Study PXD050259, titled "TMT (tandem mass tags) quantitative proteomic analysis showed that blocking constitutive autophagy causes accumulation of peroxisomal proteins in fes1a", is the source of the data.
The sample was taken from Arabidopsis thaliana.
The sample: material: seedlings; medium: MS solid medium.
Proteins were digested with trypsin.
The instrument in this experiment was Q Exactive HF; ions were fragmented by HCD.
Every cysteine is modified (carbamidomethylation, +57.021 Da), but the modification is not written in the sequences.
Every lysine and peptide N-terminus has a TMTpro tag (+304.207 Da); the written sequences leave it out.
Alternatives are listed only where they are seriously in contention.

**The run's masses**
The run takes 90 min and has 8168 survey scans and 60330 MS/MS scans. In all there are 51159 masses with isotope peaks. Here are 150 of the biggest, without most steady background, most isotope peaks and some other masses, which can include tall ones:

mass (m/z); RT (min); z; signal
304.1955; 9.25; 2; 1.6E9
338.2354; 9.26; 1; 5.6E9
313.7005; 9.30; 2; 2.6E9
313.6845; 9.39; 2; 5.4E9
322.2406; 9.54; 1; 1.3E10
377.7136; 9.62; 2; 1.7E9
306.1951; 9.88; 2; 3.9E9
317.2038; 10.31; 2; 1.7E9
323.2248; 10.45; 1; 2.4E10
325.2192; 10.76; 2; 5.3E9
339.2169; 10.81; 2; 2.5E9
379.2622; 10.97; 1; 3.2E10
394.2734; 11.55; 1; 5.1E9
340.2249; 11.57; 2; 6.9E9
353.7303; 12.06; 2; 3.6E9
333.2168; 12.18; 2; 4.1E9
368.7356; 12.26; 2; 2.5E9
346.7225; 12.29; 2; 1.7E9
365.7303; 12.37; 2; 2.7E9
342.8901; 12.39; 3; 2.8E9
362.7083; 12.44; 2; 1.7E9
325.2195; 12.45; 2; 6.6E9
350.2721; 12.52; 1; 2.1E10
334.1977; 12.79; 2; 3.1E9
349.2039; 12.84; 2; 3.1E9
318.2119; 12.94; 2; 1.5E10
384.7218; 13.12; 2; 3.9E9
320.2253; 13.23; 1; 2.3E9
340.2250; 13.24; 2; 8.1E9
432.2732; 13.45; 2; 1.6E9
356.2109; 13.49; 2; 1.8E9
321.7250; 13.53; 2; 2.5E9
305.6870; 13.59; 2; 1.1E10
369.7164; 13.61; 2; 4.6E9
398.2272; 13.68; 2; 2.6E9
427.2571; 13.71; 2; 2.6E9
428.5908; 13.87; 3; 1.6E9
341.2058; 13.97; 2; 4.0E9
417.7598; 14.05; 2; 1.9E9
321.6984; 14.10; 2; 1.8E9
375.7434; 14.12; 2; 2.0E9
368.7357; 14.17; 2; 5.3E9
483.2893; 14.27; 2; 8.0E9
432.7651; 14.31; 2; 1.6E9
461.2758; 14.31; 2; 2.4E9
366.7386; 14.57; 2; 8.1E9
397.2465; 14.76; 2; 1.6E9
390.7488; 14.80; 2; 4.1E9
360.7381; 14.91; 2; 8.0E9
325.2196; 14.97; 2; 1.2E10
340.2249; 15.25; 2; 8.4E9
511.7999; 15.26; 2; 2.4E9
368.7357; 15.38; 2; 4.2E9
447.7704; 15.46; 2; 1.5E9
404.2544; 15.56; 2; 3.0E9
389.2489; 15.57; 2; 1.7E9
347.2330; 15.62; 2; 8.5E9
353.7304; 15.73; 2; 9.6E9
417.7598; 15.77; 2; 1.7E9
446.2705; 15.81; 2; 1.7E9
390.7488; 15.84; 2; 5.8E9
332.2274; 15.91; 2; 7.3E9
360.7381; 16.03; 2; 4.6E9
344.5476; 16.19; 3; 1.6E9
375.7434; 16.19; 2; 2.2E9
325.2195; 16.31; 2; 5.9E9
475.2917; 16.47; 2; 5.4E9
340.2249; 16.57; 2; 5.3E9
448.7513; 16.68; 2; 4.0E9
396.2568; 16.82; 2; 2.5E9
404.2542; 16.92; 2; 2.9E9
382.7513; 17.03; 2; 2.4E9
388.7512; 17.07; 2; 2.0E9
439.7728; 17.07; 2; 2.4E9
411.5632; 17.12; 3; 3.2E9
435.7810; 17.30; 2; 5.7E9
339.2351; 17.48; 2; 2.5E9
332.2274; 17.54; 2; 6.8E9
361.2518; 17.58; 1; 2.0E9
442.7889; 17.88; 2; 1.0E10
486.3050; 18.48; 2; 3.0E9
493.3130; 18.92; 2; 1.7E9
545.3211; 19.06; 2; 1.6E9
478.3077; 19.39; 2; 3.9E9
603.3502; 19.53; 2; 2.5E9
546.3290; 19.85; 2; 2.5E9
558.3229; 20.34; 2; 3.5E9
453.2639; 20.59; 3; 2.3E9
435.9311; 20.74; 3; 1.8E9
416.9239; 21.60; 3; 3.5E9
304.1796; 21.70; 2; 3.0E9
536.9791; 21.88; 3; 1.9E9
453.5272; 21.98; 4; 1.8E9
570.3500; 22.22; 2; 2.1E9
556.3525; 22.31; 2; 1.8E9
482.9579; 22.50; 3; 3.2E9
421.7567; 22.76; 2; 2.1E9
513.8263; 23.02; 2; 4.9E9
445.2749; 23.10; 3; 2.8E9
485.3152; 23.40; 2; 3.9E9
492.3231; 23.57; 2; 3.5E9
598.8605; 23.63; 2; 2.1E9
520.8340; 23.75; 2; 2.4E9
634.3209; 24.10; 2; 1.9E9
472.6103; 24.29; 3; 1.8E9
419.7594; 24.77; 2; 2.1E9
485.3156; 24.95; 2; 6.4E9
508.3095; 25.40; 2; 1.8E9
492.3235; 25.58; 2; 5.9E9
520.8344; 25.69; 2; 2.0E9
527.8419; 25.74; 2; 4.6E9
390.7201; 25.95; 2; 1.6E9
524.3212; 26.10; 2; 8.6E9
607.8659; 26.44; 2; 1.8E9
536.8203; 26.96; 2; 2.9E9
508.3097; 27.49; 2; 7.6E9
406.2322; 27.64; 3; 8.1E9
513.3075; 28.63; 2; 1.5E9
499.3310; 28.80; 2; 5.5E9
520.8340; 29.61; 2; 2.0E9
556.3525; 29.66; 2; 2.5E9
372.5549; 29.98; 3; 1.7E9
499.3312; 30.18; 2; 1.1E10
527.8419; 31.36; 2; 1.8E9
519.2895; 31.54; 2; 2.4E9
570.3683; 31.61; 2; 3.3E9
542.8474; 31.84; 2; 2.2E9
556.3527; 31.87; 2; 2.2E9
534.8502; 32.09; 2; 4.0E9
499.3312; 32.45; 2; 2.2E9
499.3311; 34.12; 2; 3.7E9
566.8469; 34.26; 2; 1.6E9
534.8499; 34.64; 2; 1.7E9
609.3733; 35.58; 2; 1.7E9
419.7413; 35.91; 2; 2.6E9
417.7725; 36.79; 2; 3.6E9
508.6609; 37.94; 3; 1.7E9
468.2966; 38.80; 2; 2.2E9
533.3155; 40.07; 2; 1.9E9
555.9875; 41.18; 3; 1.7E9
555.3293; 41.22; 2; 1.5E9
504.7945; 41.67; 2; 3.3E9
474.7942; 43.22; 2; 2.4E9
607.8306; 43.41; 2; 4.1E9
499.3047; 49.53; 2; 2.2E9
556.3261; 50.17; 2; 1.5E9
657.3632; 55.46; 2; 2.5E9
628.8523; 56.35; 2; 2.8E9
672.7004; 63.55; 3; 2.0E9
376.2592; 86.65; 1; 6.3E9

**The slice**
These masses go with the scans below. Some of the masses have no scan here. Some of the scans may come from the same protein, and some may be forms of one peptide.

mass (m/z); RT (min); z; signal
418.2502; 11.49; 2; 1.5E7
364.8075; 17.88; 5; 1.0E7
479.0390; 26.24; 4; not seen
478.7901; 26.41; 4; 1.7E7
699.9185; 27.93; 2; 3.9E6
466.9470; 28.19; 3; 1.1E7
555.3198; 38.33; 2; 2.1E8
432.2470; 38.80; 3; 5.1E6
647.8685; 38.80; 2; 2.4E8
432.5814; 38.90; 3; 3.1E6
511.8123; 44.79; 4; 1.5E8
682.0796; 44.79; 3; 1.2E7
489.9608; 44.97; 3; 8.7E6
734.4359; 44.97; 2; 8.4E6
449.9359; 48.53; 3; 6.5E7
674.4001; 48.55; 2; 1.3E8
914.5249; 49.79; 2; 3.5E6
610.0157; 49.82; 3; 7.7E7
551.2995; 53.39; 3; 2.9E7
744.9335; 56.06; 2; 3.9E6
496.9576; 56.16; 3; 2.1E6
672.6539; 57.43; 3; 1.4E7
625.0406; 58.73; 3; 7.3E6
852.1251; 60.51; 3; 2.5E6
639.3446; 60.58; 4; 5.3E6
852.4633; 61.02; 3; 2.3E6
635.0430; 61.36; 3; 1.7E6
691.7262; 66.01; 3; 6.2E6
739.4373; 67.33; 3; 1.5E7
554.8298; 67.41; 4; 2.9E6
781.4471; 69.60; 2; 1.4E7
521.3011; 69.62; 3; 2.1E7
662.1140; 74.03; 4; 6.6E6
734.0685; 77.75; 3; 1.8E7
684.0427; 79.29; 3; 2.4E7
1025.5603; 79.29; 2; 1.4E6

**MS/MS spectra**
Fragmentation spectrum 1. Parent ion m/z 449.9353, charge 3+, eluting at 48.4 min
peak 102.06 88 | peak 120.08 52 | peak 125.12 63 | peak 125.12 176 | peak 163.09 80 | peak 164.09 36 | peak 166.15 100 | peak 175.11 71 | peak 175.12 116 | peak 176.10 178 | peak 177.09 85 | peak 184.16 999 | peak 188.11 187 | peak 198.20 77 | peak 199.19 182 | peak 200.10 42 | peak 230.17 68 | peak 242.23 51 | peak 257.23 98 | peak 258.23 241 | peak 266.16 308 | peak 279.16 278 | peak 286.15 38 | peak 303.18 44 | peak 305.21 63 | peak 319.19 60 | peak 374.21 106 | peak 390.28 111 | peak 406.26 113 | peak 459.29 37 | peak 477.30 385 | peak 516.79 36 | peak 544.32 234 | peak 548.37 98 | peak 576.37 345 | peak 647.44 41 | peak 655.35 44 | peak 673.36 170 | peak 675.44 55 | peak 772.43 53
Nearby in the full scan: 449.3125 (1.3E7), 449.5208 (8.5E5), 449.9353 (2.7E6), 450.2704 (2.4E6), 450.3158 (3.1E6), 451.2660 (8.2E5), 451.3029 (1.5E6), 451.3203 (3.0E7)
Matches:
1. TAVVEGLAQR: high, 99%
From: Chaperone protein ClpB1 (CLPB1, P42730) (or a close relative)
Assigned peaks:
175.12 y1+
303.18 y2+
374.21 y3+
544.32 y5+
673.36 y6+
772.43 y7+
406.26 b1+
477.30 b2+
576.37 b3+
675.44 b4+
286.15 y2-NH3+
655.35 y6-H2O+
459.29 b2-H2O+
548.37 a3+
647.44 a4+
102.06 imm. E
305.21 tag ion

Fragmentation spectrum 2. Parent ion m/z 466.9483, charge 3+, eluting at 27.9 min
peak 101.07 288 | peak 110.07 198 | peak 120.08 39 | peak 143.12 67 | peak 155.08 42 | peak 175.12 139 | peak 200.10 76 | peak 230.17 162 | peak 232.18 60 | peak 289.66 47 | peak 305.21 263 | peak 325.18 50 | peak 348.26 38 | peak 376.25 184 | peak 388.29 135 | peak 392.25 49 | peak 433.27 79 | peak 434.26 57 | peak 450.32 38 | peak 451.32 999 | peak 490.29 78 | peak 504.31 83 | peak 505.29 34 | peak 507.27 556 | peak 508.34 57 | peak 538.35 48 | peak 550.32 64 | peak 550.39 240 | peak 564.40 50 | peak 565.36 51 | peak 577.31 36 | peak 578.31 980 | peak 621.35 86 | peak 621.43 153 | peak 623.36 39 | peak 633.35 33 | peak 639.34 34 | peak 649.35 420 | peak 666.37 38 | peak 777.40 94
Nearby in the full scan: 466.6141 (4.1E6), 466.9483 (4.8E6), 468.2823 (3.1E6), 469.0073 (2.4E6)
Matches:
1. SDAAQAVK with an M+1 precursor: high, 99%
From: Chaperone protein ClpB1 (CLPB1, P42730)
Assigned peaks:
451.32 y1+
550.39 y2+
621.43 y3+
392.25 b1+
507.27 b2+
578.31 b3+
649.35 b4+
777.40 b5+
550.32 a3+
621.35 a4+
200.10 internal-AQ
101.07 imm. Q
305.21 tag ion

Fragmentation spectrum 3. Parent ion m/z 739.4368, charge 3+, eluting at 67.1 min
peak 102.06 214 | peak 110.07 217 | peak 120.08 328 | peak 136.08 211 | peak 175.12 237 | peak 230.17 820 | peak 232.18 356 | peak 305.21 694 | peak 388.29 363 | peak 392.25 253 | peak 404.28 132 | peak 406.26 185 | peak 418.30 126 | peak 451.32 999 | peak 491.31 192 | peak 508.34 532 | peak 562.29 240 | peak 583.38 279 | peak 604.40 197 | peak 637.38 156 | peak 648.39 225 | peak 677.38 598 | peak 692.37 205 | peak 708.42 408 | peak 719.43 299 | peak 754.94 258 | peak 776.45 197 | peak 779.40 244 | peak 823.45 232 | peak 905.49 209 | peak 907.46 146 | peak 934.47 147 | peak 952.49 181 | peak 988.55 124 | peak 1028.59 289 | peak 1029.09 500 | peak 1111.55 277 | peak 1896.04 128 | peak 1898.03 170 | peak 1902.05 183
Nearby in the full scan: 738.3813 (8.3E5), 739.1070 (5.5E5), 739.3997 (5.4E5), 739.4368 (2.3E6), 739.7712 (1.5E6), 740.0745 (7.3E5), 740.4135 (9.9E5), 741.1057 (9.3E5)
Matches:
1. SVLKEVEDAEGK: high, 99%
From: Chaperone protein ClpB1 (CLPB1, P42730)
Assigned peaks:
451.32 y1+
508.34 y2+
637.38 y3+
708.42 y4+
823.45 y5+
952.49 y6+
392.25 b1+
491.31 b2+
604.40 b3+
583.38 b5++
754.94 b8++
102.06 imm. E
305.21 tag ion

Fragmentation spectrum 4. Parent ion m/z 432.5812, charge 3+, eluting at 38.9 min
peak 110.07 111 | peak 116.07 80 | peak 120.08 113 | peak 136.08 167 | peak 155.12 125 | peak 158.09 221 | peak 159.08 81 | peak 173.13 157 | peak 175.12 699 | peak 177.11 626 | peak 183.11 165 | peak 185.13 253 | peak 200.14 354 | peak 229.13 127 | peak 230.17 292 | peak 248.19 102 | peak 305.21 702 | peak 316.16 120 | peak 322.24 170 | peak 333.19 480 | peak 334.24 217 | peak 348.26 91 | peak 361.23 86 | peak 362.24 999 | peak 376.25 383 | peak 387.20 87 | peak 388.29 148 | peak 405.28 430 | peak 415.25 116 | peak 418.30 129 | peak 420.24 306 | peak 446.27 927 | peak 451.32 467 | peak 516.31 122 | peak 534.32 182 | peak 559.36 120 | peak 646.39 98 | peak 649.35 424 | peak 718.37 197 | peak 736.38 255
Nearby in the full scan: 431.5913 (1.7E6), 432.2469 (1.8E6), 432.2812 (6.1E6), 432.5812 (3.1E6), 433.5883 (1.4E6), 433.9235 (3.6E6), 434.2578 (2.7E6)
Matches:
1. AGTDSIISAR with an M+1 precursor: high, 99%
From: PLAT domain-containing protein 1 (PLAT1, O65660) (or a close relative)
Assigned peaks:
175.12 y1+
333.19 y3+
446.27 y4+
559.36 y5+
646.39 y6+
376.25 b1+
534.32 b3+
649.35 b4+
736.38 b5+
158.09 y1-NH3+
229.13 y2-NH3+
316.16 y3-NH3+
516.31 b3-H2O+
718.37 b5-H2O+
348.26 a1+
405.28 a2+
159.08 internal-GT
305.21 tag ion

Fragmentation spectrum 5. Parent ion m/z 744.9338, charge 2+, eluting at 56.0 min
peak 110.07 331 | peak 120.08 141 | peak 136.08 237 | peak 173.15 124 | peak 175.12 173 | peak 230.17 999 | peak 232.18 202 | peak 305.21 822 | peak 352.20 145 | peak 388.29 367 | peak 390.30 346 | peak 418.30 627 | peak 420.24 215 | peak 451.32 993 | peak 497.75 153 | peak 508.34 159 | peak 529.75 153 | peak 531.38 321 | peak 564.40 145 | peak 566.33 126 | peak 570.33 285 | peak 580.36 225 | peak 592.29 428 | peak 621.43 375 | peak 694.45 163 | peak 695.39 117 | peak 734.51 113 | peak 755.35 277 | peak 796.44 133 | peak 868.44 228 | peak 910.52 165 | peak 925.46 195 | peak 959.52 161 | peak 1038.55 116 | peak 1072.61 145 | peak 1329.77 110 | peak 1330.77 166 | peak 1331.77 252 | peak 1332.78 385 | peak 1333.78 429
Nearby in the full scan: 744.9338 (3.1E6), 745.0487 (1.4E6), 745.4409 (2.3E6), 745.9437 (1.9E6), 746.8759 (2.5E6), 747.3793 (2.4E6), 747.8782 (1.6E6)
Matches:
1. DGDYIGIK: high, 99%
From: PLAT domain-containing protein 1 (PLAT1, O65660)
Assigned peaks:
451.32 y1+
564.40 y2+
621.43 y3+
734.51 y4+
420.24 b1+
592.29 b3+
755.35 b4+
868.44 b5+
925.46 b6+
1038.55 b7+
136.08 imm. Y
305.21 tag ion

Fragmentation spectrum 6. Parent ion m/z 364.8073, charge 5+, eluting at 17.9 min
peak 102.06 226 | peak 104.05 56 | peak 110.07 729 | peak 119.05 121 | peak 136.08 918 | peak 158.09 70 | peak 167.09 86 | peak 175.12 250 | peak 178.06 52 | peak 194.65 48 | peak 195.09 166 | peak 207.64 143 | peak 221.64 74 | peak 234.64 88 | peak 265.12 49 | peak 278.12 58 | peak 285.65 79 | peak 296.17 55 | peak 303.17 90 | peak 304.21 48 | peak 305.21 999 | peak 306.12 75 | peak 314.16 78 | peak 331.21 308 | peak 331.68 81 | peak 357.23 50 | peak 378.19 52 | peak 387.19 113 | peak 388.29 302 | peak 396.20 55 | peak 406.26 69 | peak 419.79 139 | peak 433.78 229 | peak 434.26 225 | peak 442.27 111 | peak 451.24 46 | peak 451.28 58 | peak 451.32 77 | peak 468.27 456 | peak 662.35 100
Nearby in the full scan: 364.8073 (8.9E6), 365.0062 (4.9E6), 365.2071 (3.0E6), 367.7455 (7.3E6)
Matches:
1. EKYEGHHGVR: high, 99%
From: Chaperone protein ClpB1 (CLPB1, P42730) (or a close relative)
Assigned peaks:
175.12 y1+
331.21 y3+
468.27 y4+
234.64 y4++
303.17 y5++
662.35 y6+
331.68 y6++
396.20 y7++
434.26 b1+
433.78 b2++
158.09 y1-NH3+
451.24 y4-NH3+
387.19 y7-H2O++
406.26 a1+
167.09 internal-GH-CO
195.09 internal-GH
102.06 imm. E
110.07 imm. H
136.08 imm. Y
305.21 tag ion

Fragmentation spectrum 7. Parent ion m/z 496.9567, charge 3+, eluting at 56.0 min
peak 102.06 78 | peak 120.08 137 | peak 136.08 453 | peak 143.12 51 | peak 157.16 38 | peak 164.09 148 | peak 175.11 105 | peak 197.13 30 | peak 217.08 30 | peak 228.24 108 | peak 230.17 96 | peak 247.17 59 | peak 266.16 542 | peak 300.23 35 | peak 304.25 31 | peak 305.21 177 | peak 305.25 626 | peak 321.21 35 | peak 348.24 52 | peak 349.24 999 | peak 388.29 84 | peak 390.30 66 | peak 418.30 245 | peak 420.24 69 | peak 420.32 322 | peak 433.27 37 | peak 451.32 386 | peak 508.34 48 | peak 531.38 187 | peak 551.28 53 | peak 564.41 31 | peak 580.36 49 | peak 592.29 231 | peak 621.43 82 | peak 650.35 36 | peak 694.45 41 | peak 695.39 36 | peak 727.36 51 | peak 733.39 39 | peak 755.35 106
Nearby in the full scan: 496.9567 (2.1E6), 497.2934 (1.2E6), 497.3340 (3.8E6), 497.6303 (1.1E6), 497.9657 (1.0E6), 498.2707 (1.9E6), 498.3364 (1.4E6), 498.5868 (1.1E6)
Same neutral mass as scan 5, in a different charge state and at about the same time. Shared peaks include scan 5's b1+, b3+, b4+, y1+, y2+ and y3+.
Matches:
1. DGDYIGIK: high, 99%
From: PLAT domain-containing protein 1 (PLAT1, O65660)
Assigned peaks:
451.32 y1+
564.41 y2+
621.43 y3+
420.24 b1+
592.29 b3+
755.35 b4+
727.36 a4+
136.08 imm. Y
305.21 tag ion

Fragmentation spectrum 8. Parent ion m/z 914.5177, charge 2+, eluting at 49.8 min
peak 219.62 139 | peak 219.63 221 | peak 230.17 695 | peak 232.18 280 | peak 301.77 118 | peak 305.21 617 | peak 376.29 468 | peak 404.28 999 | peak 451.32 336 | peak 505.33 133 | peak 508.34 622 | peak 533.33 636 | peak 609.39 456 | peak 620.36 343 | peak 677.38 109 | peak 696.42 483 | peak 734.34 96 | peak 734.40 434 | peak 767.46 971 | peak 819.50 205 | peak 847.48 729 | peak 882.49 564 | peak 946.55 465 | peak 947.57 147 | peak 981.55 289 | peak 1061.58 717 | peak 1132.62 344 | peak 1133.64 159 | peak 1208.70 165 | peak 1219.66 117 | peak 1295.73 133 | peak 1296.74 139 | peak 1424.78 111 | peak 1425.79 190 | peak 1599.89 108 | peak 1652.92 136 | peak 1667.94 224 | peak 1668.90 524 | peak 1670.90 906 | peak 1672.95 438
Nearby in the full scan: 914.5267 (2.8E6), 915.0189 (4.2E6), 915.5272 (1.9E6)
Matches:
1. VESGGLVDASTGK: high, 99%
From: Chaperone protein ClpB1 (CLPB1, P42730)
Assigned peaks:
451.32 y1+
508.34 y2+
609.39 y3+
696.42 y4+
767.46 y5+
882.49 y6+
981.55 y7+
404.28 b1+
533.33 b2+
620.36 b3+
677.38 b4+
734.40 b5+
847.48 b6+
946.55 b7+
1061.58 b8+
1132.62 b9+
1133.64 y9-H2O+
376.29 a1+
505.33 a2+
819.50 a6+
305.21 tag ion

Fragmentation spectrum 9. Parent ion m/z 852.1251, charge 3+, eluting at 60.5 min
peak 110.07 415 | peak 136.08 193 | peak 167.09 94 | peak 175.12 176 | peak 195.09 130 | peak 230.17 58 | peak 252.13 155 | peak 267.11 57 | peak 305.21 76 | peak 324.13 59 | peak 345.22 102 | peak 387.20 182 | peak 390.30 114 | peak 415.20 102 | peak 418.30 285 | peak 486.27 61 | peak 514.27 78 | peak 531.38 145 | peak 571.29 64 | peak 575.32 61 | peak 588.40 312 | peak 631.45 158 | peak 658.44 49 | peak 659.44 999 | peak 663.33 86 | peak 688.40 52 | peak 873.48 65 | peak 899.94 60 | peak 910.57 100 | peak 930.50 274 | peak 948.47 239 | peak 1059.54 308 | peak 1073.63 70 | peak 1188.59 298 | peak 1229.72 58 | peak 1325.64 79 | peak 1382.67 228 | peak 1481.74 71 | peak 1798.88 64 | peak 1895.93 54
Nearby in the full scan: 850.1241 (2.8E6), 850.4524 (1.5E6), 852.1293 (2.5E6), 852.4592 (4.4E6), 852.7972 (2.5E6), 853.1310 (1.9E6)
Matches:
1. LIGAPPGYVGHEEGGQLTEAVR: high, 99%
From: Chaperone protein ClpB1 (CLPB1, P42730)
Assigned peaks:
175.12 y1+
345.22 y3+
575.32 y5+
688.40 y6+
873.48 y8+
930.50 y9+
1059.54 y10+
1188.59 y11+
1325.64 y12+
663.33 y12++
1382.67 y13+
1481.74 y14+
1798.88 y17+
899.94 y17++
1895.93 y18+
948.47 y18++
418.30 b1+
531.38 b2+
588.40 b3+
659.44 b4+
910.57 b7+
1073.63 b8+
1229.72 b10+
390.30 a1+
631.45 a4+
167.09 internal-GH-CO
195.09 internal-GH
252.13 internal-PPG
267.11 internal-HE
324.13 internal-GHE
415.20 internal-PPGY
514.27 internal-PPGYV
571.29 internal-PPGYVG
110.07 imm. H
136.08 imm. Y
305.21 tag ion

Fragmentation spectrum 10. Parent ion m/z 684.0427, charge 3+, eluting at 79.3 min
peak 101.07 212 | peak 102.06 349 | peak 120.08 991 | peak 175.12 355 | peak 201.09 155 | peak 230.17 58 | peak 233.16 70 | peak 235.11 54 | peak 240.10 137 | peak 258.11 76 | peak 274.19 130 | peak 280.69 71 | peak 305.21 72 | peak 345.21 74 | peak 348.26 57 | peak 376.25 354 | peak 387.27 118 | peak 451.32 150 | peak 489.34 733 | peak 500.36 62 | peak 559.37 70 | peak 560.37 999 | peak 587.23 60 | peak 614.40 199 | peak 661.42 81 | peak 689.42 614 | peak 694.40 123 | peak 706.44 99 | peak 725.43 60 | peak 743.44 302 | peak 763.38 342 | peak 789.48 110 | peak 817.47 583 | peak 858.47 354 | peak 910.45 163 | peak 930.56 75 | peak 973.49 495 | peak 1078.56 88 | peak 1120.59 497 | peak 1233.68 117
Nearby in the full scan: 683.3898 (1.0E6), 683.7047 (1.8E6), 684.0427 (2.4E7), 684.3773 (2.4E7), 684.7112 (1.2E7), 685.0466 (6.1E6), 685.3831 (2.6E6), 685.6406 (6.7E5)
Matches:
1. ALAEQLFDDENLLVR: high, 99%
From: Chaperone protein ClpB1 (CLPB1, P42730)
Assigned peaks:
175.12 y1+
274.19 y2+
387.27 y3+
500.36 y4+
614.40 y5+
743.44 y6+
858.47 y7+
973.49 y8+
376.25 b1+
489.34 b2+
560.37 b3+
689.42 b4+
817.47 b5+
930.56 b6+
725.43 y6-H2O+
348.26 a1+
661.42 a4+
789.48 a5+
201.09 internal-AE
240.10 internal-EQ-H2O
258.11 internal-EQ
101.07 imm. Q
102.06 imm. E
120.08 imm. F
305.21 tag ion

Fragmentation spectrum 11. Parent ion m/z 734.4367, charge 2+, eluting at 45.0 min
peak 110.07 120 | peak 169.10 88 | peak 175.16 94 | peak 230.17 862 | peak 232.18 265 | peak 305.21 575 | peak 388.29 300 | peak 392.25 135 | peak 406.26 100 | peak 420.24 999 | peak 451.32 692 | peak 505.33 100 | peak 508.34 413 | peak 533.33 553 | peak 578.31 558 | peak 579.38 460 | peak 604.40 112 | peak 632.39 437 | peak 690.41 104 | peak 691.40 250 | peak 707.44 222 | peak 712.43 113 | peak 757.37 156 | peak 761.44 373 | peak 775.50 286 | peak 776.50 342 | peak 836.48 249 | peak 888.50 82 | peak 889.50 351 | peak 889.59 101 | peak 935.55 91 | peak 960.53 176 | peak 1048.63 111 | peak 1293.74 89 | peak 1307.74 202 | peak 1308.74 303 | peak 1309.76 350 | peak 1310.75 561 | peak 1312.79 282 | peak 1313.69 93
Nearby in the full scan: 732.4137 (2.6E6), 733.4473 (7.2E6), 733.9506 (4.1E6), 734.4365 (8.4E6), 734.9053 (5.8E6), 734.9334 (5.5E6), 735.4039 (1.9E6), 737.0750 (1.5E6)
Matches:
1. DLVEQAGK: high, 99%
From: Chaperone protein ClpB1 (CLPB1, P42730) (or a close relative)
Assigned peaks:
451.32 y1+
508.34 y2+
579.38 y3+
707.44 y4+
836.48 y5+
935.55 y6+
1048.63 y7+
420.24 b1+
533.33 b2+
632.39 b3+
761.44 b4+
889.50 b5+
960.53 b6+
690.41 y4-NH3+
392.25 a1+
505.33 a2+
604.40 a3+
305.21 tag ion

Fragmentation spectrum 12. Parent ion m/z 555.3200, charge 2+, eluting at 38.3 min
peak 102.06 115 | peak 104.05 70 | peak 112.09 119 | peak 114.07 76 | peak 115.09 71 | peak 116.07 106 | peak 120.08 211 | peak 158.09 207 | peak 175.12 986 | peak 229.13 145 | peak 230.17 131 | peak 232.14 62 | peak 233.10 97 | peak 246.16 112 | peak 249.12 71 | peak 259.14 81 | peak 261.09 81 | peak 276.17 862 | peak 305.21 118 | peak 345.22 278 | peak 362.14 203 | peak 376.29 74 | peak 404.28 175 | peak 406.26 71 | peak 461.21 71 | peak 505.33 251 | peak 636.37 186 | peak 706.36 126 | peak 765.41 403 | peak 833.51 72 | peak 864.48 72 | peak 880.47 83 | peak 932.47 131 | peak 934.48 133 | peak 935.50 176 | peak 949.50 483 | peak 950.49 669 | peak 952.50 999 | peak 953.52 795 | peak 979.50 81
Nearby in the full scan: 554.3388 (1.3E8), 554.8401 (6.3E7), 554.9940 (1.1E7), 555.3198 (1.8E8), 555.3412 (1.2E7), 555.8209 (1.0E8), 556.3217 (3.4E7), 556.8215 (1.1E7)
Matches:
1. VTMEVAR: high, 99%
From: Chaperone protein ClpB1 (CLPB1, P42730)
Assigned peaks:
175.12 y1+
246.16 y2+
345.22 y3+
706.36 y6+
404.28 b1+
505.33 b2+
636.37 b3+
765.41 b4+
864.48 b5+
158.09 y1-NH3+
229.13 y2-NH3+
376.29 a1+
362.14 internal-TME
461.21 internal-TMEV
102.06 imm. E
104.05 imm. M
112.09 imm. R-NH3
305.21 tag ion

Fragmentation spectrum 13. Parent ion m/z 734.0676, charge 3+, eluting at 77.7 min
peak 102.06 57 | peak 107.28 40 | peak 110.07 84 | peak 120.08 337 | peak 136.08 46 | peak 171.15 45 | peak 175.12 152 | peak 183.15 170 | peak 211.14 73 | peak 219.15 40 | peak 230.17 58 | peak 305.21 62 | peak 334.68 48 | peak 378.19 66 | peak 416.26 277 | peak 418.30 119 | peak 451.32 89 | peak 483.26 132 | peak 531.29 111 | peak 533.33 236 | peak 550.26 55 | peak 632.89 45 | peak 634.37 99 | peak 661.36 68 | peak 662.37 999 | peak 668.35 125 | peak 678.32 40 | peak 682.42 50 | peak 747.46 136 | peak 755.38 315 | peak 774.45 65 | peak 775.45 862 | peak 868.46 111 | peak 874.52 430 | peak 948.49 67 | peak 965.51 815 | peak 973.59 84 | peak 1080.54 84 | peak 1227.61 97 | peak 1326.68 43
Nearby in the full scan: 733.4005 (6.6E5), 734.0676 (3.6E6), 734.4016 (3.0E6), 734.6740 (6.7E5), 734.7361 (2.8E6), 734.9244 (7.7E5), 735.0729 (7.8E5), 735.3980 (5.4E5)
Matches:
1. LDEIVVFDPLSHDQLR: high, 99%
From: Chaperone protein ClpB1 (CLPB1, P42730)
Assigned peaks:
175.12 y1+
416.26 y3+
531.29 y4+
668.35 y5+
334.68 y5++
755.38 y6+
378.19 y6++
868.46 y7+
965.51 y8+
483.26 y8++
1080.54 y9+
1227.61 y10+
1326.68 y11+
418.30 b1+
533.33 b2+
662.37 b3+
775.45 b4+
874.52 b5+
973.59 b6+
948.49 y8-NH3+
634.37 a3+
747.46 a4+
183.15 internal-PL-CO
211.14 internal-PL
550.26 internal-PLSHD
678.32 internal-PLSHDQ
102.06 imm. E
110.07 imm. H
120.08 imm. F
305.21 tag ion

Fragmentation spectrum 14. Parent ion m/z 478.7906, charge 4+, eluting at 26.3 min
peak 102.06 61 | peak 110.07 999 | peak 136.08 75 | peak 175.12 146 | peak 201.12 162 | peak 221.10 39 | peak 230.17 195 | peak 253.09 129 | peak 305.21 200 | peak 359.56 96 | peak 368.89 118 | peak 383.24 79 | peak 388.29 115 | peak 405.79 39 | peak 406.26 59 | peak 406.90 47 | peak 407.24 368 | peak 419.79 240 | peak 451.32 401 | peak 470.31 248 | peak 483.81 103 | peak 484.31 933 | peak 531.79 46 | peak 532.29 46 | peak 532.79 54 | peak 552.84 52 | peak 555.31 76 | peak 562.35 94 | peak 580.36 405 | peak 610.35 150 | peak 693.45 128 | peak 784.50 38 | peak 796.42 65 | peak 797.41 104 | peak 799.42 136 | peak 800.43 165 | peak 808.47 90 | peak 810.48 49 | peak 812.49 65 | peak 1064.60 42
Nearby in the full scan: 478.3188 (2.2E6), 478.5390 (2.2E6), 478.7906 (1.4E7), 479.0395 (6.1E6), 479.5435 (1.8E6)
Matches:
1. TKEHDIEK: high, 99%
From: Serine/arginine-rich splicing factor RS31 (RS31, P92964)
Assigned peaks:
451.32 y1+
580.36 y2+
693.45 y3+
808.47 y4+
406.26 b1+
419.79 b2++
484.31 b3++
552.84 b4++
368.89 b4+++
610.35 b5++
407.24 b5+++
562.35 y2-H2O+
253.09 internal-HD
102.06 imm. E
110.07 imm. H
305.21 tag ion

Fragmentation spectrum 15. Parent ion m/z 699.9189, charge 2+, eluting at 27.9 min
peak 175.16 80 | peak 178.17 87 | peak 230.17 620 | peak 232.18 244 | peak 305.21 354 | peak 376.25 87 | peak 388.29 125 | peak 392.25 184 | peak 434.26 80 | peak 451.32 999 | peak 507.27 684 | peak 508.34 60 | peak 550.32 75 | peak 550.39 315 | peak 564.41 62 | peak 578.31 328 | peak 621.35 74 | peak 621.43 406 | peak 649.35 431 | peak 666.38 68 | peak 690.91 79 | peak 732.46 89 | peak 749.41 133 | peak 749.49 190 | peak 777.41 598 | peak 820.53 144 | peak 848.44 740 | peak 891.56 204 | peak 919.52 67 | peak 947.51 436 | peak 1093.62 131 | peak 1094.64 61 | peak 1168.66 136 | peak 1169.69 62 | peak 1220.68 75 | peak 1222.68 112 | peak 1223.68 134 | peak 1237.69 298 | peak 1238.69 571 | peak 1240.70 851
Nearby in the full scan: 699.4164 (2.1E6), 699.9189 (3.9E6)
Matches:
1. SDAAQAVK with an M+1 precursor: high, 99%
From: Chaperone protein ClpB1 (CLPB1, P42730)
Assigned peaks:
451.32 y1+
550.39 y2+
621.43 y3+
749.49 y4+
820.53 y5+
891.56 y6+
392.25 b1+
507.27 b2+
578.31 b3+
649.35 b4+
777.41 b5+
848.44 b6+
947.51 b7+
732.46 y4-NH3+
550.32 a3+
621.35 a4+
749.41 a5+
919.52 a7+
690.91 precursor-NH3++
305.21 tag ion

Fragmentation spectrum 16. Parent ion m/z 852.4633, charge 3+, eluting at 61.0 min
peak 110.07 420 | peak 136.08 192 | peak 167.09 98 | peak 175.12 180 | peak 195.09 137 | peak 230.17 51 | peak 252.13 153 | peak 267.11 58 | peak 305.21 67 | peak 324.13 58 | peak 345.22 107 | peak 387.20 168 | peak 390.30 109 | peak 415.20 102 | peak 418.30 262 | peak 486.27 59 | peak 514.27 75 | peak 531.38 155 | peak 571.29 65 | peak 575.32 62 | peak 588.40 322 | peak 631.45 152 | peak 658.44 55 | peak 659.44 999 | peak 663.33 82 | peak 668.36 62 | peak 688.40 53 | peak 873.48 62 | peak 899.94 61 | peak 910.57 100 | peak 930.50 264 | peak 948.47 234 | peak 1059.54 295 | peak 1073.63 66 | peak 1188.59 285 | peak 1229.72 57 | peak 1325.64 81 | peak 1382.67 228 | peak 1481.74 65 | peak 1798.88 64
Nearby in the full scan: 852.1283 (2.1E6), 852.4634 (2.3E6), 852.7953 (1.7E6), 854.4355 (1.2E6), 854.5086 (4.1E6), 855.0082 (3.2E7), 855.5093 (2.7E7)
Matches:
1. LIGAPPGYVGHEEGGQLTEAVR with an M+1 precursor: high, 99%
From: Chaperone protein ClpB1 (CLPB1, P42730)
Assigned peaks:
175.12 y1+
345.22 y3+
575.32 y5+
688.40 y6+
873.48 y8+
930.50 y9+
1059.54 y10+
1188.59 y11+
1325.64 y12+
663.33 y12++
1382.67 y13+
1481.74 y14+
1798.88 y17+
899.94 y17++
948.47 y18++
418.30 b1+
531.38 b2+
588.40 b3+
659.44 b4+
910.57 b7+
1073.63 b8+
1229.72 b10+
390.30 a1+
631.45 a4+
167.09 internal-GH-CO
195.09 internal-GH
252.13 internal-PPG
267.11 internal-HE
324.13 internal-GHE
415.20 internal-PPGY
514.27 internal-PPGYV
571.29 internal-PPGYVG
110.07 imm. H
136.08 imm. Y
305.21 tag ion

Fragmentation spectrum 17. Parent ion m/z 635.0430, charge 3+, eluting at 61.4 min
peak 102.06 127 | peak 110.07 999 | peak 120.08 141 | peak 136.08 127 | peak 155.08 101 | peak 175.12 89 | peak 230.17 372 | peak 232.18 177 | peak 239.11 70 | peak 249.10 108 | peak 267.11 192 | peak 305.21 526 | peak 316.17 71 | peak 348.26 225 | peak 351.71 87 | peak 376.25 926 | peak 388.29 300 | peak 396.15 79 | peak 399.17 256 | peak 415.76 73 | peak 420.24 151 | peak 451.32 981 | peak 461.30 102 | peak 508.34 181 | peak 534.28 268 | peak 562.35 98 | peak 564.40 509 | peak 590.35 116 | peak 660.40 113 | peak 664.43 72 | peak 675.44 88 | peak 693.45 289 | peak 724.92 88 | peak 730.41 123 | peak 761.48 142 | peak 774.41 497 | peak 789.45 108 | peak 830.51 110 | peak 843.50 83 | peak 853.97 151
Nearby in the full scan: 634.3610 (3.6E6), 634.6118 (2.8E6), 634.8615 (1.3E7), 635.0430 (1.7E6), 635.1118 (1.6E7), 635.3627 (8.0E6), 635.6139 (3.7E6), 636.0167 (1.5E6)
Matches:
1. N[+0.9840]NPVLIGEPGVGK: medium, 80%
2. N[+0.9840]NPVIIGEPGVGK: very low, 15%
Mass alone cannot separate the I and L versions.
From: Chaperone protein ClpB1 (CLPB1, P42730) (or a close relative)
Assigned peaks, taking the likeliest candidate:
451.32 y1+
508.34 y2+
664.43 y4+
761.48 y5+
420.24 b1+
534.28 b2+
730.41 b4+
843.50 b5+
102.06 imm. E
305.21 tag ion

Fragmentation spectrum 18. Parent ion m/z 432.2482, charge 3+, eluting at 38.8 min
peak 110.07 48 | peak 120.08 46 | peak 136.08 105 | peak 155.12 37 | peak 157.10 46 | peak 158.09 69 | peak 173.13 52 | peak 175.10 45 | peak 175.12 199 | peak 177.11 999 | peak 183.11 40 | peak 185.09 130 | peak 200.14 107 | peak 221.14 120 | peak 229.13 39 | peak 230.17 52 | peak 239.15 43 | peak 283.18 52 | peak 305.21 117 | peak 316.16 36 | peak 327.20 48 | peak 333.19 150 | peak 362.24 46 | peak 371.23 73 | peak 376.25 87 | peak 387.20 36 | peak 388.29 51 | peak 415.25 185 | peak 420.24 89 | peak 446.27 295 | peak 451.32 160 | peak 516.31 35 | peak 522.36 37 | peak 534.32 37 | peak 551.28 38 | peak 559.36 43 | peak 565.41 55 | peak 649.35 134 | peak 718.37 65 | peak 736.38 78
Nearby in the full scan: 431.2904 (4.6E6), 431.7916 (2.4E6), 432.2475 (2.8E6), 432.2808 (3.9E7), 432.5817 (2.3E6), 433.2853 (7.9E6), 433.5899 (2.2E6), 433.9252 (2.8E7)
Matches:
1. AGTDSIISAR: high, 99%
From: PLAT domain-containing protein 1 (PLAT1, O65660) (or a close relative)
Assigned peaks:
175.12 y1+
333.19 y3+
446.27 y4+
559.36 y5+
376.25 b1+
534.32 b3+
649.35 b4+
736.38 b5+
158.09 y1-NH3+
229.13 y2-NH3+
316.16 y3-NH3+
516.31 b3-H2O+
718.37 b5-H2O+
305.21 tag ion

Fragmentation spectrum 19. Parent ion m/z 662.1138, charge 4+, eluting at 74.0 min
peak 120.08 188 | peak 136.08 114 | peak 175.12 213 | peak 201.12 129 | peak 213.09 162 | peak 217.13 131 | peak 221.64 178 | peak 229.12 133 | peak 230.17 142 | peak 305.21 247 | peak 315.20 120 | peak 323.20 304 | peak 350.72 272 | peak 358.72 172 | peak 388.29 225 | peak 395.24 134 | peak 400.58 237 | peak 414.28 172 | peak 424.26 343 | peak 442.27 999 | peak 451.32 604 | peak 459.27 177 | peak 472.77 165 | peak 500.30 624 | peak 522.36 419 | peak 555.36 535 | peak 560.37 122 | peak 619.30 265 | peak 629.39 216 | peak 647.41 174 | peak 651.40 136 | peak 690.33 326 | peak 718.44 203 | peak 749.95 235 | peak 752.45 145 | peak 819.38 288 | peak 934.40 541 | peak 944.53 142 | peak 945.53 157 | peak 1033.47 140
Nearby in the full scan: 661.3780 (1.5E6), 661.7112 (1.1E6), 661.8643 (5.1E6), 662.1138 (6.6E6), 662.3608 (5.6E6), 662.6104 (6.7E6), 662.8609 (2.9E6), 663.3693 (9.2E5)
Matches:
1. HLPDKAIDLVDEACANVR with an M+1 precursor: high, 99%
From: Chaperone protein ClpB1 (CLPB1, P42730)
Assigned peaks:
175.12 y1+
459.27 y4+
619.30 y5+
690.33 y6+
819.38 y7+
934.40 y8+
1033.47 y9+
442.27 b1+
221.64 b1++
555.36 b2+
400.58 b5+++
424.26 b6+++
749.95 b8++
500.30 b8+++
414.28 a1+
201.12 internal-ID-CO
213.09 internal-PD
229.12 internal-ID
944.53 internal-PDKAID
305.21 tag ion
945.53 internal-PDKAID isotope

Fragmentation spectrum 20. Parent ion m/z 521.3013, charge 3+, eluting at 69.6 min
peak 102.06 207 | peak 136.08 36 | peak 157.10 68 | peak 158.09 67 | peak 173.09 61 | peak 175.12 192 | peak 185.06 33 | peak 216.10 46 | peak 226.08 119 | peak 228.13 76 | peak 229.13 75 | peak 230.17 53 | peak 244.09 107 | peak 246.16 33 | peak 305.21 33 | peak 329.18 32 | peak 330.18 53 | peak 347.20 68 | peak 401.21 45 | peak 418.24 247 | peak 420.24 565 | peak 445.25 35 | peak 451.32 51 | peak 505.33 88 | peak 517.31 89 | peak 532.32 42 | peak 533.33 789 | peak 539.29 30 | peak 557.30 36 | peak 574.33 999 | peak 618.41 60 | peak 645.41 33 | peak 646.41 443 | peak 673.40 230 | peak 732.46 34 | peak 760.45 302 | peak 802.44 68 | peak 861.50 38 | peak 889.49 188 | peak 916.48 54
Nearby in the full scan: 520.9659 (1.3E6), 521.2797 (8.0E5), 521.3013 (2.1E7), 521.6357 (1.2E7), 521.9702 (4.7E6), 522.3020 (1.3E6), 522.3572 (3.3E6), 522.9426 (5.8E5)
Matches:
1. DLLNEVGVATAR: high, 99%
From: Chaperone protein ClpB1 (CLPB1, P42730)
Assigned peaks:
175.12 y1+
246.16 y2+
347.20 y3+
418.24 y4+
517.31 y5+
574.33 y6+
673.40 y7+
802.44 y8+
916.48 y9+
420.24 b1+
533.33 b2+
646.41 b3+
760.45 b4+
889.49 b5+
158.09 y1-NH3+
229.13 y2-NH3+
330.18 y3-NH3+
401.21 y4-NH3+
557.30 y6-NH3+
505.33 a2+
618.41 a3+
732.46 a4+
861.50 a5+
157.10 internal-VG
173.09 internal-AT
216.10 internal-NE-CO
226.08 internal-NE-H2O
228.13 internal-LN
244.09 internal-NE
329.18 internal-GVAT
102.06 imm. E
305.21 tag ion

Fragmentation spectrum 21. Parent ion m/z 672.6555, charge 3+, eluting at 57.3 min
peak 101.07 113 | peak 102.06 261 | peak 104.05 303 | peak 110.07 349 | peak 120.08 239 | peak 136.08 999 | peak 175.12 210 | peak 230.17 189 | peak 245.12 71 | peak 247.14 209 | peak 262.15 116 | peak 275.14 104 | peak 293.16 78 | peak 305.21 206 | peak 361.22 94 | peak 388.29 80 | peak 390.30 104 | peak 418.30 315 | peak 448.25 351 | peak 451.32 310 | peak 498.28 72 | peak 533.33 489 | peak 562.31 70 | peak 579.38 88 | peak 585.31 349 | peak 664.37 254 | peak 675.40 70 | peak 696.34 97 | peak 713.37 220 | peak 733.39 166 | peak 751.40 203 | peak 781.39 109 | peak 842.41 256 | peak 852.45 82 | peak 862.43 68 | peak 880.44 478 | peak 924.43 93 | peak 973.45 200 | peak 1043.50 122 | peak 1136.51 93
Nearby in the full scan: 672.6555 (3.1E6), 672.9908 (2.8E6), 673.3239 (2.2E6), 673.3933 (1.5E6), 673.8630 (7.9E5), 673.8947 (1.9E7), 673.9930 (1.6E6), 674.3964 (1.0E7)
Matches:
1. IDMSEYMEQHSVSR: high, 99%
From: Chaperone protein ClpB1 (CLPB1, P42730)
Assigned peaks:
175.12 y1+
262.15 y2+
361.22 y3+
448.25 y4+
585.31 y5+
293.16 y5++
713.37 y6+
842.41 y7+
973.45 y8+
1136.51 y9+
418.30 b1+
533.33 b2+
664.37 b3+
751.40 b4+
880.44 b5+
1043.50 b6+
245.12 y2-NH3+
696.34 y6-NH3+
733.39 b4-H2O+
862.43 b5-H2O+
390.30 a1+
852.45 a5+
101.07 imm. Q
102.06 imm. E
104.05 imm. M
110.07 imm. H
136.08 imm. Y
305.21 tag ion

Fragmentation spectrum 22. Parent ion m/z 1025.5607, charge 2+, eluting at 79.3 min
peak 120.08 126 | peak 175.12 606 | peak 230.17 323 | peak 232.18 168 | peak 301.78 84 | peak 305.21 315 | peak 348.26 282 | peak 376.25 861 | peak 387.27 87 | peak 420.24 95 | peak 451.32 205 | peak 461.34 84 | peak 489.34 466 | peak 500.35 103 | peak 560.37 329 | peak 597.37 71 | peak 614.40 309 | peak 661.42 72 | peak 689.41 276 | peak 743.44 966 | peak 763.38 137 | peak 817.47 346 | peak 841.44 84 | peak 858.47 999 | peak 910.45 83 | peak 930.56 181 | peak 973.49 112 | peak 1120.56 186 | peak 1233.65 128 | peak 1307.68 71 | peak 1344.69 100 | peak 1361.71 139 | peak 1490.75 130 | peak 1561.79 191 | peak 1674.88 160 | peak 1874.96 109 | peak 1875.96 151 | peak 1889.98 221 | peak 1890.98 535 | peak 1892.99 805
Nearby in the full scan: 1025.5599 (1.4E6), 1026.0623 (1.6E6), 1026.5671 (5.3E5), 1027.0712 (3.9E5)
Same neutral mass as scan 10, in a different charge state and at about the same time. Recurring here: scan 10's b5+, b6+, y1+, y3+, y5+, y6+, y7+ and y8+.
Matches:
1. ALAEQLFDDENLLVR: high, 99%
From: Chaperone protein ClpB1 (CLPB1, P42730)
Assigned peaks:
175.12 y1+
387.27 y3+
614.40 y5+
743.44 y6+
858.47 y7+
973.49 y8+
1120.56 y9+
1233.65 y10+
1361.71 y11+
1490.75 y12+
1561.79 y13+
1674.88 y14+
376.25 b1+
489.34 b2+
560.37 b3+
689.41 b4+
817.47 b5+
930.56 b6+
1307.68 b9+
597.37 y5-NH3+
841.44 y7-NH3+
1344.69 y11-NH3+
348.26 a1+
461.34 a2+
661.42 a4+
120.08 imm. F
305.21 tag ion

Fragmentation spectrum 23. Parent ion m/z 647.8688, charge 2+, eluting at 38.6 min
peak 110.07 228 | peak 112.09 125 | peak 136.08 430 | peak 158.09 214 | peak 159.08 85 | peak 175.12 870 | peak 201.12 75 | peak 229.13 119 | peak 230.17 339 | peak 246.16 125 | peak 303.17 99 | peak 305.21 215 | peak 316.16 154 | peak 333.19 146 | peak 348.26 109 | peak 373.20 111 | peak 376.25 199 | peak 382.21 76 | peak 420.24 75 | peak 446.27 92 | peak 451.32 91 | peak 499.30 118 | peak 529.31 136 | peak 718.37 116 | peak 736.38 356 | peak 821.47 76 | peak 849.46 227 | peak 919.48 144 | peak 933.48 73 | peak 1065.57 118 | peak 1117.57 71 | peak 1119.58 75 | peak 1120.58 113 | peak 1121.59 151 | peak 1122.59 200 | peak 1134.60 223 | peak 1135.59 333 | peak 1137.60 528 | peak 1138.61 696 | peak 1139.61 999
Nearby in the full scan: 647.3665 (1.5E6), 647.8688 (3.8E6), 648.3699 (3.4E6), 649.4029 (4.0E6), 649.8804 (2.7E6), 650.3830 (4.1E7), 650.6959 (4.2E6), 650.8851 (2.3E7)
The same neutral mass as scan 18, at another charge and at about the same time. The peaks in common include that scan's b1+, b5+, y1+, y3+ and y4+.
Matches:
1. AGTDSIISAR: high, 98%
From: PLAT domain-containing protein 1 (PLAT1, O65660) (or a close relative)
Assigned peaks:
175.12 y1+
246.16 y2+
333.19 y3+
446.27 y4+
919.48 y9+
376.25 b1+
736.38 b5+
849.46 b6+
158.09 y1-NH3+
229.13 y2-NH3+
316.16 y3-NH3+
718.37 b5-H2O+
348.26 a1+
821.47 a6+
112.09 imm. R-NH3
305.21 tag ion

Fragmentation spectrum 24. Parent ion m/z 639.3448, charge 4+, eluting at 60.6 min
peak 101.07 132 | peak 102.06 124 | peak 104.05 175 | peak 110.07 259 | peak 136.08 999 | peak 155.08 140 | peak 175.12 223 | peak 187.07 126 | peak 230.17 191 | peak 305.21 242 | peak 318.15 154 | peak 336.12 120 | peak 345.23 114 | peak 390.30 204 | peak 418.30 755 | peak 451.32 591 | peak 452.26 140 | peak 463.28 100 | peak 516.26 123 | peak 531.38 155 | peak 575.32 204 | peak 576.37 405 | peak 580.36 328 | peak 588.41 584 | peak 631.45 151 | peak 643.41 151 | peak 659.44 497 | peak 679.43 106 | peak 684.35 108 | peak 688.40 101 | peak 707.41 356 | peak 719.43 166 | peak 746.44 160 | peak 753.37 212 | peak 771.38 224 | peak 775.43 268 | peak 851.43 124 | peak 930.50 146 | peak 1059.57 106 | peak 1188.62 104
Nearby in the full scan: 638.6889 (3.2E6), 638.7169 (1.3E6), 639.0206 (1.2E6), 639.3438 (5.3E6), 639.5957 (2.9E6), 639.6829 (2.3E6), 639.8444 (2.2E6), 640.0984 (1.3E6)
Same neutral mass as scan 9, in a different charge state and at about the same time. Recurring here: that scan's b2+, b3+, b4+, y1+, y3+, y5+, y6+ and y9+.
Matches:
1. LIGAPPGYVGHEEGGQLTEAVR: fairly high, 90%
From: Chaperone protein ClpB1 (CLPB1, P42730)
Assigned peaks:
175.12 y1+
345.23 y3+
575.32 y5+
688.40 y6+
930.50 y9+
418.30 b1+
531.38 b2+
588.41 b3+
659.44 b4+
390.30 a1+
631.45 a4+
155.08 internal-PG
187.07 internal-EG
318.15 internal-PGY
101.07 imm. Q
102.06 imm. E
110.07 imm. H
136.08 imm. Y
305.21 tag ion

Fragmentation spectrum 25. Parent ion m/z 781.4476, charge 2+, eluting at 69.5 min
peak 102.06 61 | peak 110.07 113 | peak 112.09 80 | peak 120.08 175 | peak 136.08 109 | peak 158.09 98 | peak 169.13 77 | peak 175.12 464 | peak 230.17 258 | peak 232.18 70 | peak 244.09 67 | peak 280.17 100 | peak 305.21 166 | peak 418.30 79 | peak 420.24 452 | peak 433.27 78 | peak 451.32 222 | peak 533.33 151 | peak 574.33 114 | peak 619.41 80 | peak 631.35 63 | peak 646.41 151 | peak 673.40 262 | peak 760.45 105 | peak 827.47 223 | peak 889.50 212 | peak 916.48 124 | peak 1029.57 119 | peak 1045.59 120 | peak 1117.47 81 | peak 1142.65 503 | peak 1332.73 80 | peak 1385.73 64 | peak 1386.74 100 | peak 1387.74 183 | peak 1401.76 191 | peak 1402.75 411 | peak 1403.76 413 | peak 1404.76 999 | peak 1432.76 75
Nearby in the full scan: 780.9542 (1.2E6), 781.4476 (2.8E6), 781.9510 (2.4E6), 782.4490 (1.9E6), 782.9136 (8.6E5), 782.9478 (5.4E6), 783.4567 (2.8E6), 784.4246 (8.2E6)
Same neutral mass as scan 20, in a different charge state and at about the same time. The peaks in common include scan 20's b2+, b3+, b4+, b5+, y1+, y6+, y7+ and y9+.
Matches:
1. DLLNEVGVATAR: high, 99%
From: Chaperone protein ClpB1 (CLPB1, P42730)
Assigned peaks:
175.12 y1+
574.33 y6+
673.40 y7+
916.48 y9+
1029.57 y10+
1142.65 y11+
420.24 b1+
533.33 b2+
646.41 b3+
760.45 b4+
889.50 b5+
1045.59 b7+
158.09 y1-NH3+
102.06 imm. E
112.09 imm. R-NH3
305.21 tag ion

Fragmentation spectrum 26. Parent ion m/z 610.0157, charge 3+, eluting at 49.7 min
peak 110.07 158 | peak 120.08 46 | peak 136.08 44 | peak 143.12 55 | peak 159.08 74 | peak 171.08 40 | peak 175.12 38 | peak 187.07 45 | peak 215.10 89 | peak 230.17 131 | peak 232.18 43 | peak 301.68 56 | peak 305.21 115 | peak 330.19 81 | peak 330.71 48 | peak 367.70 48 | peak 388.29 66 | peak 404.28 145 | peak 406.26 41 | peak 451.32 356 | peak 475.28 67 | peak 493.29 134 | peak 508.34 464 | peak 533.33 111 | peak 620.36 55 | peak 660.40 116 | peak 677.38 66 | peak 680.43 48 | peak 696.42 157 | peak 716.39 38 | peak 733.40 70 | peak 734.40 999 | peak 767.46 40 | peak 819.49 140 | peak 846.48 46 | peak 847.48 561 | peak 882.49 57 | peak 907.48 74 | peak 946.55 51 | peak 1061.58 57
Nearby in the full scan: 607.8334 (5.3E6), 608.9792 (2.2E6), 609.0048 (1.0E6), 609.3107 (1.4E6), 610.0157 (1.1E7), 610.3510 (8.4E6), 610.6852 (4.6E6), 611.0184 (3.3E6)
The same neutral mass as scan 8, at another charge and at about the same time. Recurring here: that scan's b6+, b7+, b8+, y1+, y2+, y4+, y5+ and y6+.
Matches:
1. VESGGLVDASTGK: high, 99%
From: Chaperone protein ClpB1 (CLPB1, P42730)
Assigned peaks:
451.32 y1+
508.34 y2+
696.42 y4+
767.46 y5+
882.49 y6+
404.28 b1+
533.33 b2+
620.36 b3+
677.38 b4+
734.40 b5+
847.48 b6+
946.55 b7+
1061.58 b8+
716.39 b5-H2O+
819.49 a6+
159.08 internal-AS
187.07 internal-DA
215.10 internal-VD
305.21 tag ion

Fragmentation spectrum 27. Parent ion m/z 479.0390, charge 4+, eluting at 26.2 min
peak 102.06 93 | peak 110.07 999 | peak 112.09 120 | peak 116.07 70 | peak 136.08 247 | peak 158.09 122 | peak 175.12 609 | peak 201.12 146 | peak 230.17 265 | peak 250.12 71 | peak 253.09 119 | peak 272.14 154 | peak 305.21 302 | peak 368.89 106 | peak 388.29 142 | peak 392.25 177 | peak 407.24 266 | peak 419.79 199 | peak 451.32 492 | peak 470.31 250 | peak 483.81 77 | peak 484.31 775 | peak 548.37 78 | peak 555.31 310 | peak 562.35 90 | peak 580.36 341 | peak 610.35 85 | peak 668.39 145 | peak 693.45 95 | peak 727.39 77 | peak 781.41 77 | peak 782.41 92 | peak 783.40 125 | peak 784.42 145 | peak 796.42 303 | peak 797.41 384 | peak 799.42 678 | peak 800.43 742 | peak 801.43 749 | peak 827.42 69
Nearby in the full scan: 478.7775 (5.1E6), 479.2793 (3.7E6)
Matches:
1. TKEHDIEK with an M+1 precursor: high, 99%
From: Serine/arginine-rich splicing factor RS31 (RS31, P92964)
Assigned peaks:
451.32 y1+
580.36 y2+
693.45 y3+
419.79 b2++
484.31 b3++
368.89 b4+++
610.35 b5++
407.24 b5+++
562.35 y2-H2O+
102.06 imm. E
110.07 imm. H
305.21 tag ion

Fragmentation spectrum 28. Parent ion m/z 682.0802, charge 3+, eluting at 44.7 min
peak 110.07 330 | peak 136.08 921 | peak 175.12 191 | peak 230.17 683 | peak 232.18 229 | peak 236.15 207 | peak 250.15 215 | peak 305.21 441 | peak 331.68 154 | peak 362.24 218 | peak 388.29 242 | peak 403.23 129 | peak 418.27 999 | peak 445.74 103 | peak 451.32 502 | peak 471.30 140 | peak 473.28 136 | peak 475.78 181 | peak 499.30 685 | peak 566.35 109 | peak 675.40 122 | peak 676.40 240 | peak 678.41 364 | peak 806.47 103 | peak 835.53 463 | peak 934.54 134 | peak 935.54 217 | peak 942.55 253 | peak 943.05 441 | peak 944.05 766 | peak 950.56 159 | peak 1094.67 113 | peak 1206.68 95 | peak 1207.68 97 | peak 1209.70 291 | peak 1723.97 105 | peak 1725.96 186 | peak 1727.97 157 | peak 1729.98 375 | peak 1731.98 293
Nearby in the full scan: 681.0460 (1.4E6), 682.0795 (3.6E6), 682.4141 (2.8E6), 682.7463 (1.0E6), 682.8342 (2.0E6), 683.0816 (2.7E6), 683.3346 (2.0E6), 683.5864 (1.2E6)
Matches:
1. KELDDLRDK: high, 99%
From: Chaperone protein ClpB1 (CLPB1, P42730) (or a close relative)
Assigned peaks:
451.32 y1+
566.35 y2+
835.53 y4+
418.27 y4++
950.56 y5+
475.78 y5++
1094.67 b4+
1209.70 b5+
676.40 precursor-NH3+++
305.21 tag ion

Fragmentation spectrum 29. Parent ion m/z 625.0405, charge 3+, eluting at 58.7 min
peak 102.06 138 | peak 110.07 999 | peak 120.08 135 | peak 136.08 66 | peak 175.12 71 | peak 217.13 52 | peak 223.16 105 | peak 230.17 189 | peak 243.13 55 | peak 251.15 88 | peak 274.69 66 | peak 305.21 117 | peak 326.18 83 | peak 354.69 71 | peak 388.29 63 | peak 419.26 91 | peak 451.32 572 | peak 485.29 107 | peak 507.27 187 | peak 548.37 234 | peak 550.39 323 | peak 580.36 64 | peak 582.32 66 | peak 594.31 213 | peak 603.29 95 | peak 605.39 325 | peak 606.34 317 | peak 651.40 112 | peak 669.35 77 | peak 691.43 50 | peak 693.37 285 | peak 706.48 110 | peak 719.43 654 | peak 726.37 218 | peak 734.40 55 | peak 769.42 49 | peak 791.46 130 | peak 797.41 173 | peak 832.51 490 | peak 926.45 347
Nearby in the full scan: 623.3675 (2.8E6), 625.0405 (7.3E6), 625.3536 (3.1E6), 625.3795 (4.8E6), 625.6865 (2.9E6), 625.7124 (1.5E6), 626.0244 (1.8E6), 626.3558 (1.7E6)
Matches:
1. SDVLIHIAN[+0.9840]GPK: fairly high, 90%
From: Chaperone protein ClpB1 (CLPB1, P42730)
Assigned peaks:
451.32 y1+
548.37 y2+
274.69 y2++
605.39 y3+
791.46 y5+
507.27 b2+
606.34 b3+
719.43 b4+
832.51 b5+
485.29 b6++
691.43 a4+
223.16 internal-IH-CO
251.15 internal-IH
110.07 imm. H
305.21 tag ion

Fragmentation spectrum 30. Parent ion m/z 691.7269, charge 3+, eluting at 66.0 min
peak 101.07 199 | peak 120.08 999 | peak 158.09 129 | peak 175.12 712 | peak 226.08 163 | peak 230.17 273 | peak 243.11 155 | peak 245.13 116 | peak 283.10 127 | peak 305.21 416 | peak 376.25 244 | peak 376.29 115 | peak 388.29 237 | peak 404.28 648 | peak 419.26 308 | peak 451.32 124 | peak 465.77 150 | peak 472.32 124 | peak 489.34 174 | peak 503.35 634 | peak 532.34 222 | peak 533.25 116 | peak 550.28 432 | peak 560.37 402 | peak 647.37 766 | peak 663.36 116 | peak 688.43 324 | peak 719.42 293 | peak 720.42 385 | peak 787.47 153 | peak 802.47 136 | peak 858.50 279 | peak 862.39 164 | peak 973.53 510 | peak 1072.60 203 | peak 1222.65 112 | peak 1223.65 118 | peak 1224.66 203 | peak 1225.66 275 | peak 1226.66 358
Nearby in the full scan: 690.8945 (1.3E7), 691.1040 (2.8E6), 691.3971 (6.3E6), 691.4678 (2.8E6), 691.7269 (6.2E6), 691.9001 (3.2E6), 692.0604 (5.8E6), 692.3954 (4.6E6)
Matches:
1. VVGQNQAVN[+0.9840]AVSEAILR: high, 99%
From: Chaperone protein ClpB1 (CLPB1, P42730)
Assigned peaks:
175.12 y1+
472.32 y4+
787.47 y7+
858.50 y8+
973.53 y9+
1072.60 y10+
404.28 b1+
503.35 b2+
560.37 b3+
688.43 b4+
802.47 b5+
158.09 y1-NH3+
376.29 a1+
101.07 imm. Q
305.21 tag ion

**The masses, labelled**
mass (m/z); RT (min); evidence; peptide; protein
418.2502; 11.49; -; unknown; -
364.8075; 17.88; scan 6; EKYEGHHGVR; CLPB1 (or a close relative)
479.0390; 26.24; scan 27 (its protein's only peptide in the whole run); TKEHDIEK with an M+1 precursor; RS31 (rests on one peptide)
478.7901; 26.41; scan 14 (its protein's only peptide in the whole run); TKEHDIEK; RS31 (rests on one peptide)
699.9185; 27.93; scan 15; SDAAQAVK with an M+1 precursor; CLPB1
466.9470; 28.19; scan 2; SDAAQAVK with an M+1 precursor; CLPB1
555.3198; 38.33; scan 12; VTMEVAR; CLPB1
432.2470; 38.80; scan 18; AGTDSIISAR; PLAT1 (or a close relative)
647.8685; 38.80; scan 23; AGTDSIISAR; PLAT1 (or a close relative)
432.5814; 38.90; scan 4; AGTDSIISAR with an M+1 precursor; PLAT1 (or a close relative)
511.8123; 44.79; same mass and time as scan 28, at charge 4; KELDDLRDK; CLPB1 (or a close relative)
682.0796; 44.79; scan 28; KELDDLRDK; CLPB1 (or a close relative)
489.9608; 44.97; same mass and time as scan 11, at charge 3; DLVEQAGK; CLPB1 (or a close relative)
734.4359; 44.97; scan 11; DLVEQAGK; CLPB1 (or a close relative)
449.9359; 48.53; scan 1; TAVVEGLAQR; CLPB1 (or a close relative)
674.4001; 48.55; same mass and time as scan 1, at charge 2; TAVVEGLAQR; CLPB1 (or a close relative)
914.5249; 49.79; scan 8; VESGGLVDASTGK; CLPB1
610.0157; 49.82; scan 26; VESGGLVDASTGK; CLPB1
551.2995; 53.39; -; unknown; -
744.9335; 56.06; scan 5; DGDYIGIK; PLAT1
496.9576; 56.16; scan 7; DGDYIGIK; PLAT1
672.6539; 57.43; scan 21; IDMSEYMEQHSVSR; CLPB1
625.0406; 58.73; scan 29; SDVLIHIAN[+0.9840]GPK; CLPB1
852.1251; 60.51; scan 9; LIGAPPGYVGHEEGGQLTEAVR; CLPB1
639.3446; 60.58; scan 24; LIGAPPGYVGHEEGGQLTEAVR; CLPB1
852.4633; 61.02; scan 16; LIGAPPGYVGHEEGGQLTEAVR with an M+1 precursor; CLPB1
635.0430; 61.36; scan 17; N[+0.9840]NPVLIGEPGVGK (I or L uncertain); CLPB1 (or a close relative)
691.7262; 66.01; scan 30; VVGQNQAVN[+0.9840]AVSEAILR; CLPB1
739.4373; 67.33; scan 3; SVLKEVEDAEGK; CLPB1
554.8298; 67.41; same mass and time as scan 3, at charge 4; SVLKEVEDAEGK; CLPB1
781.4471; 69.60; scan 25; DLLNEVGVATAR; CLPB1
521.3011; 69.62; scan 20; DLLNEVGVATAR; CLPB1
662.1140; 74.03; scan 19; HLPDKAIDLVDEACANVR with an M+1 precursor; CLPB1
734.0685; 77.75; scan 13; LDEIVVFDPLSHDQLR; CLPB1
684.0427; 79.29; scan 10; ALAEQLFDDENLLVR; CLPB1
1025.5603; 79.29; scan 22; ALAEQLFDDENLLVR; CLPB1

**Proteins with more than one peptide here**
- Scans 1, 2, 3, 6, 8, 9, 10, 11, 12, 13, 15, 16, 17, 19, 20, 21, 22, 24, 25, 26, 28, 29 and 30: 17 peptides of Chaperone protein ClpB1 (CLPB1, P42730). These scans cover residues 125-136, 170-177, 201-223, 262-273, 356-365, 386-403, 447-455, 571-587, 618-668, 734-740, 759-774, 859-871, 873-884 and 886-893 of its 911 residues. 5 of the peptides could also come from a close relative.
- Scans 4, 5, 7, 18 and 23: 2 peptides of PLAT domain-containing protein 1 (PLAT1, O65660). These scans cover residues 43-52 and 57-64 of its 181 residues. 1 of the peptides could also come from a close relative.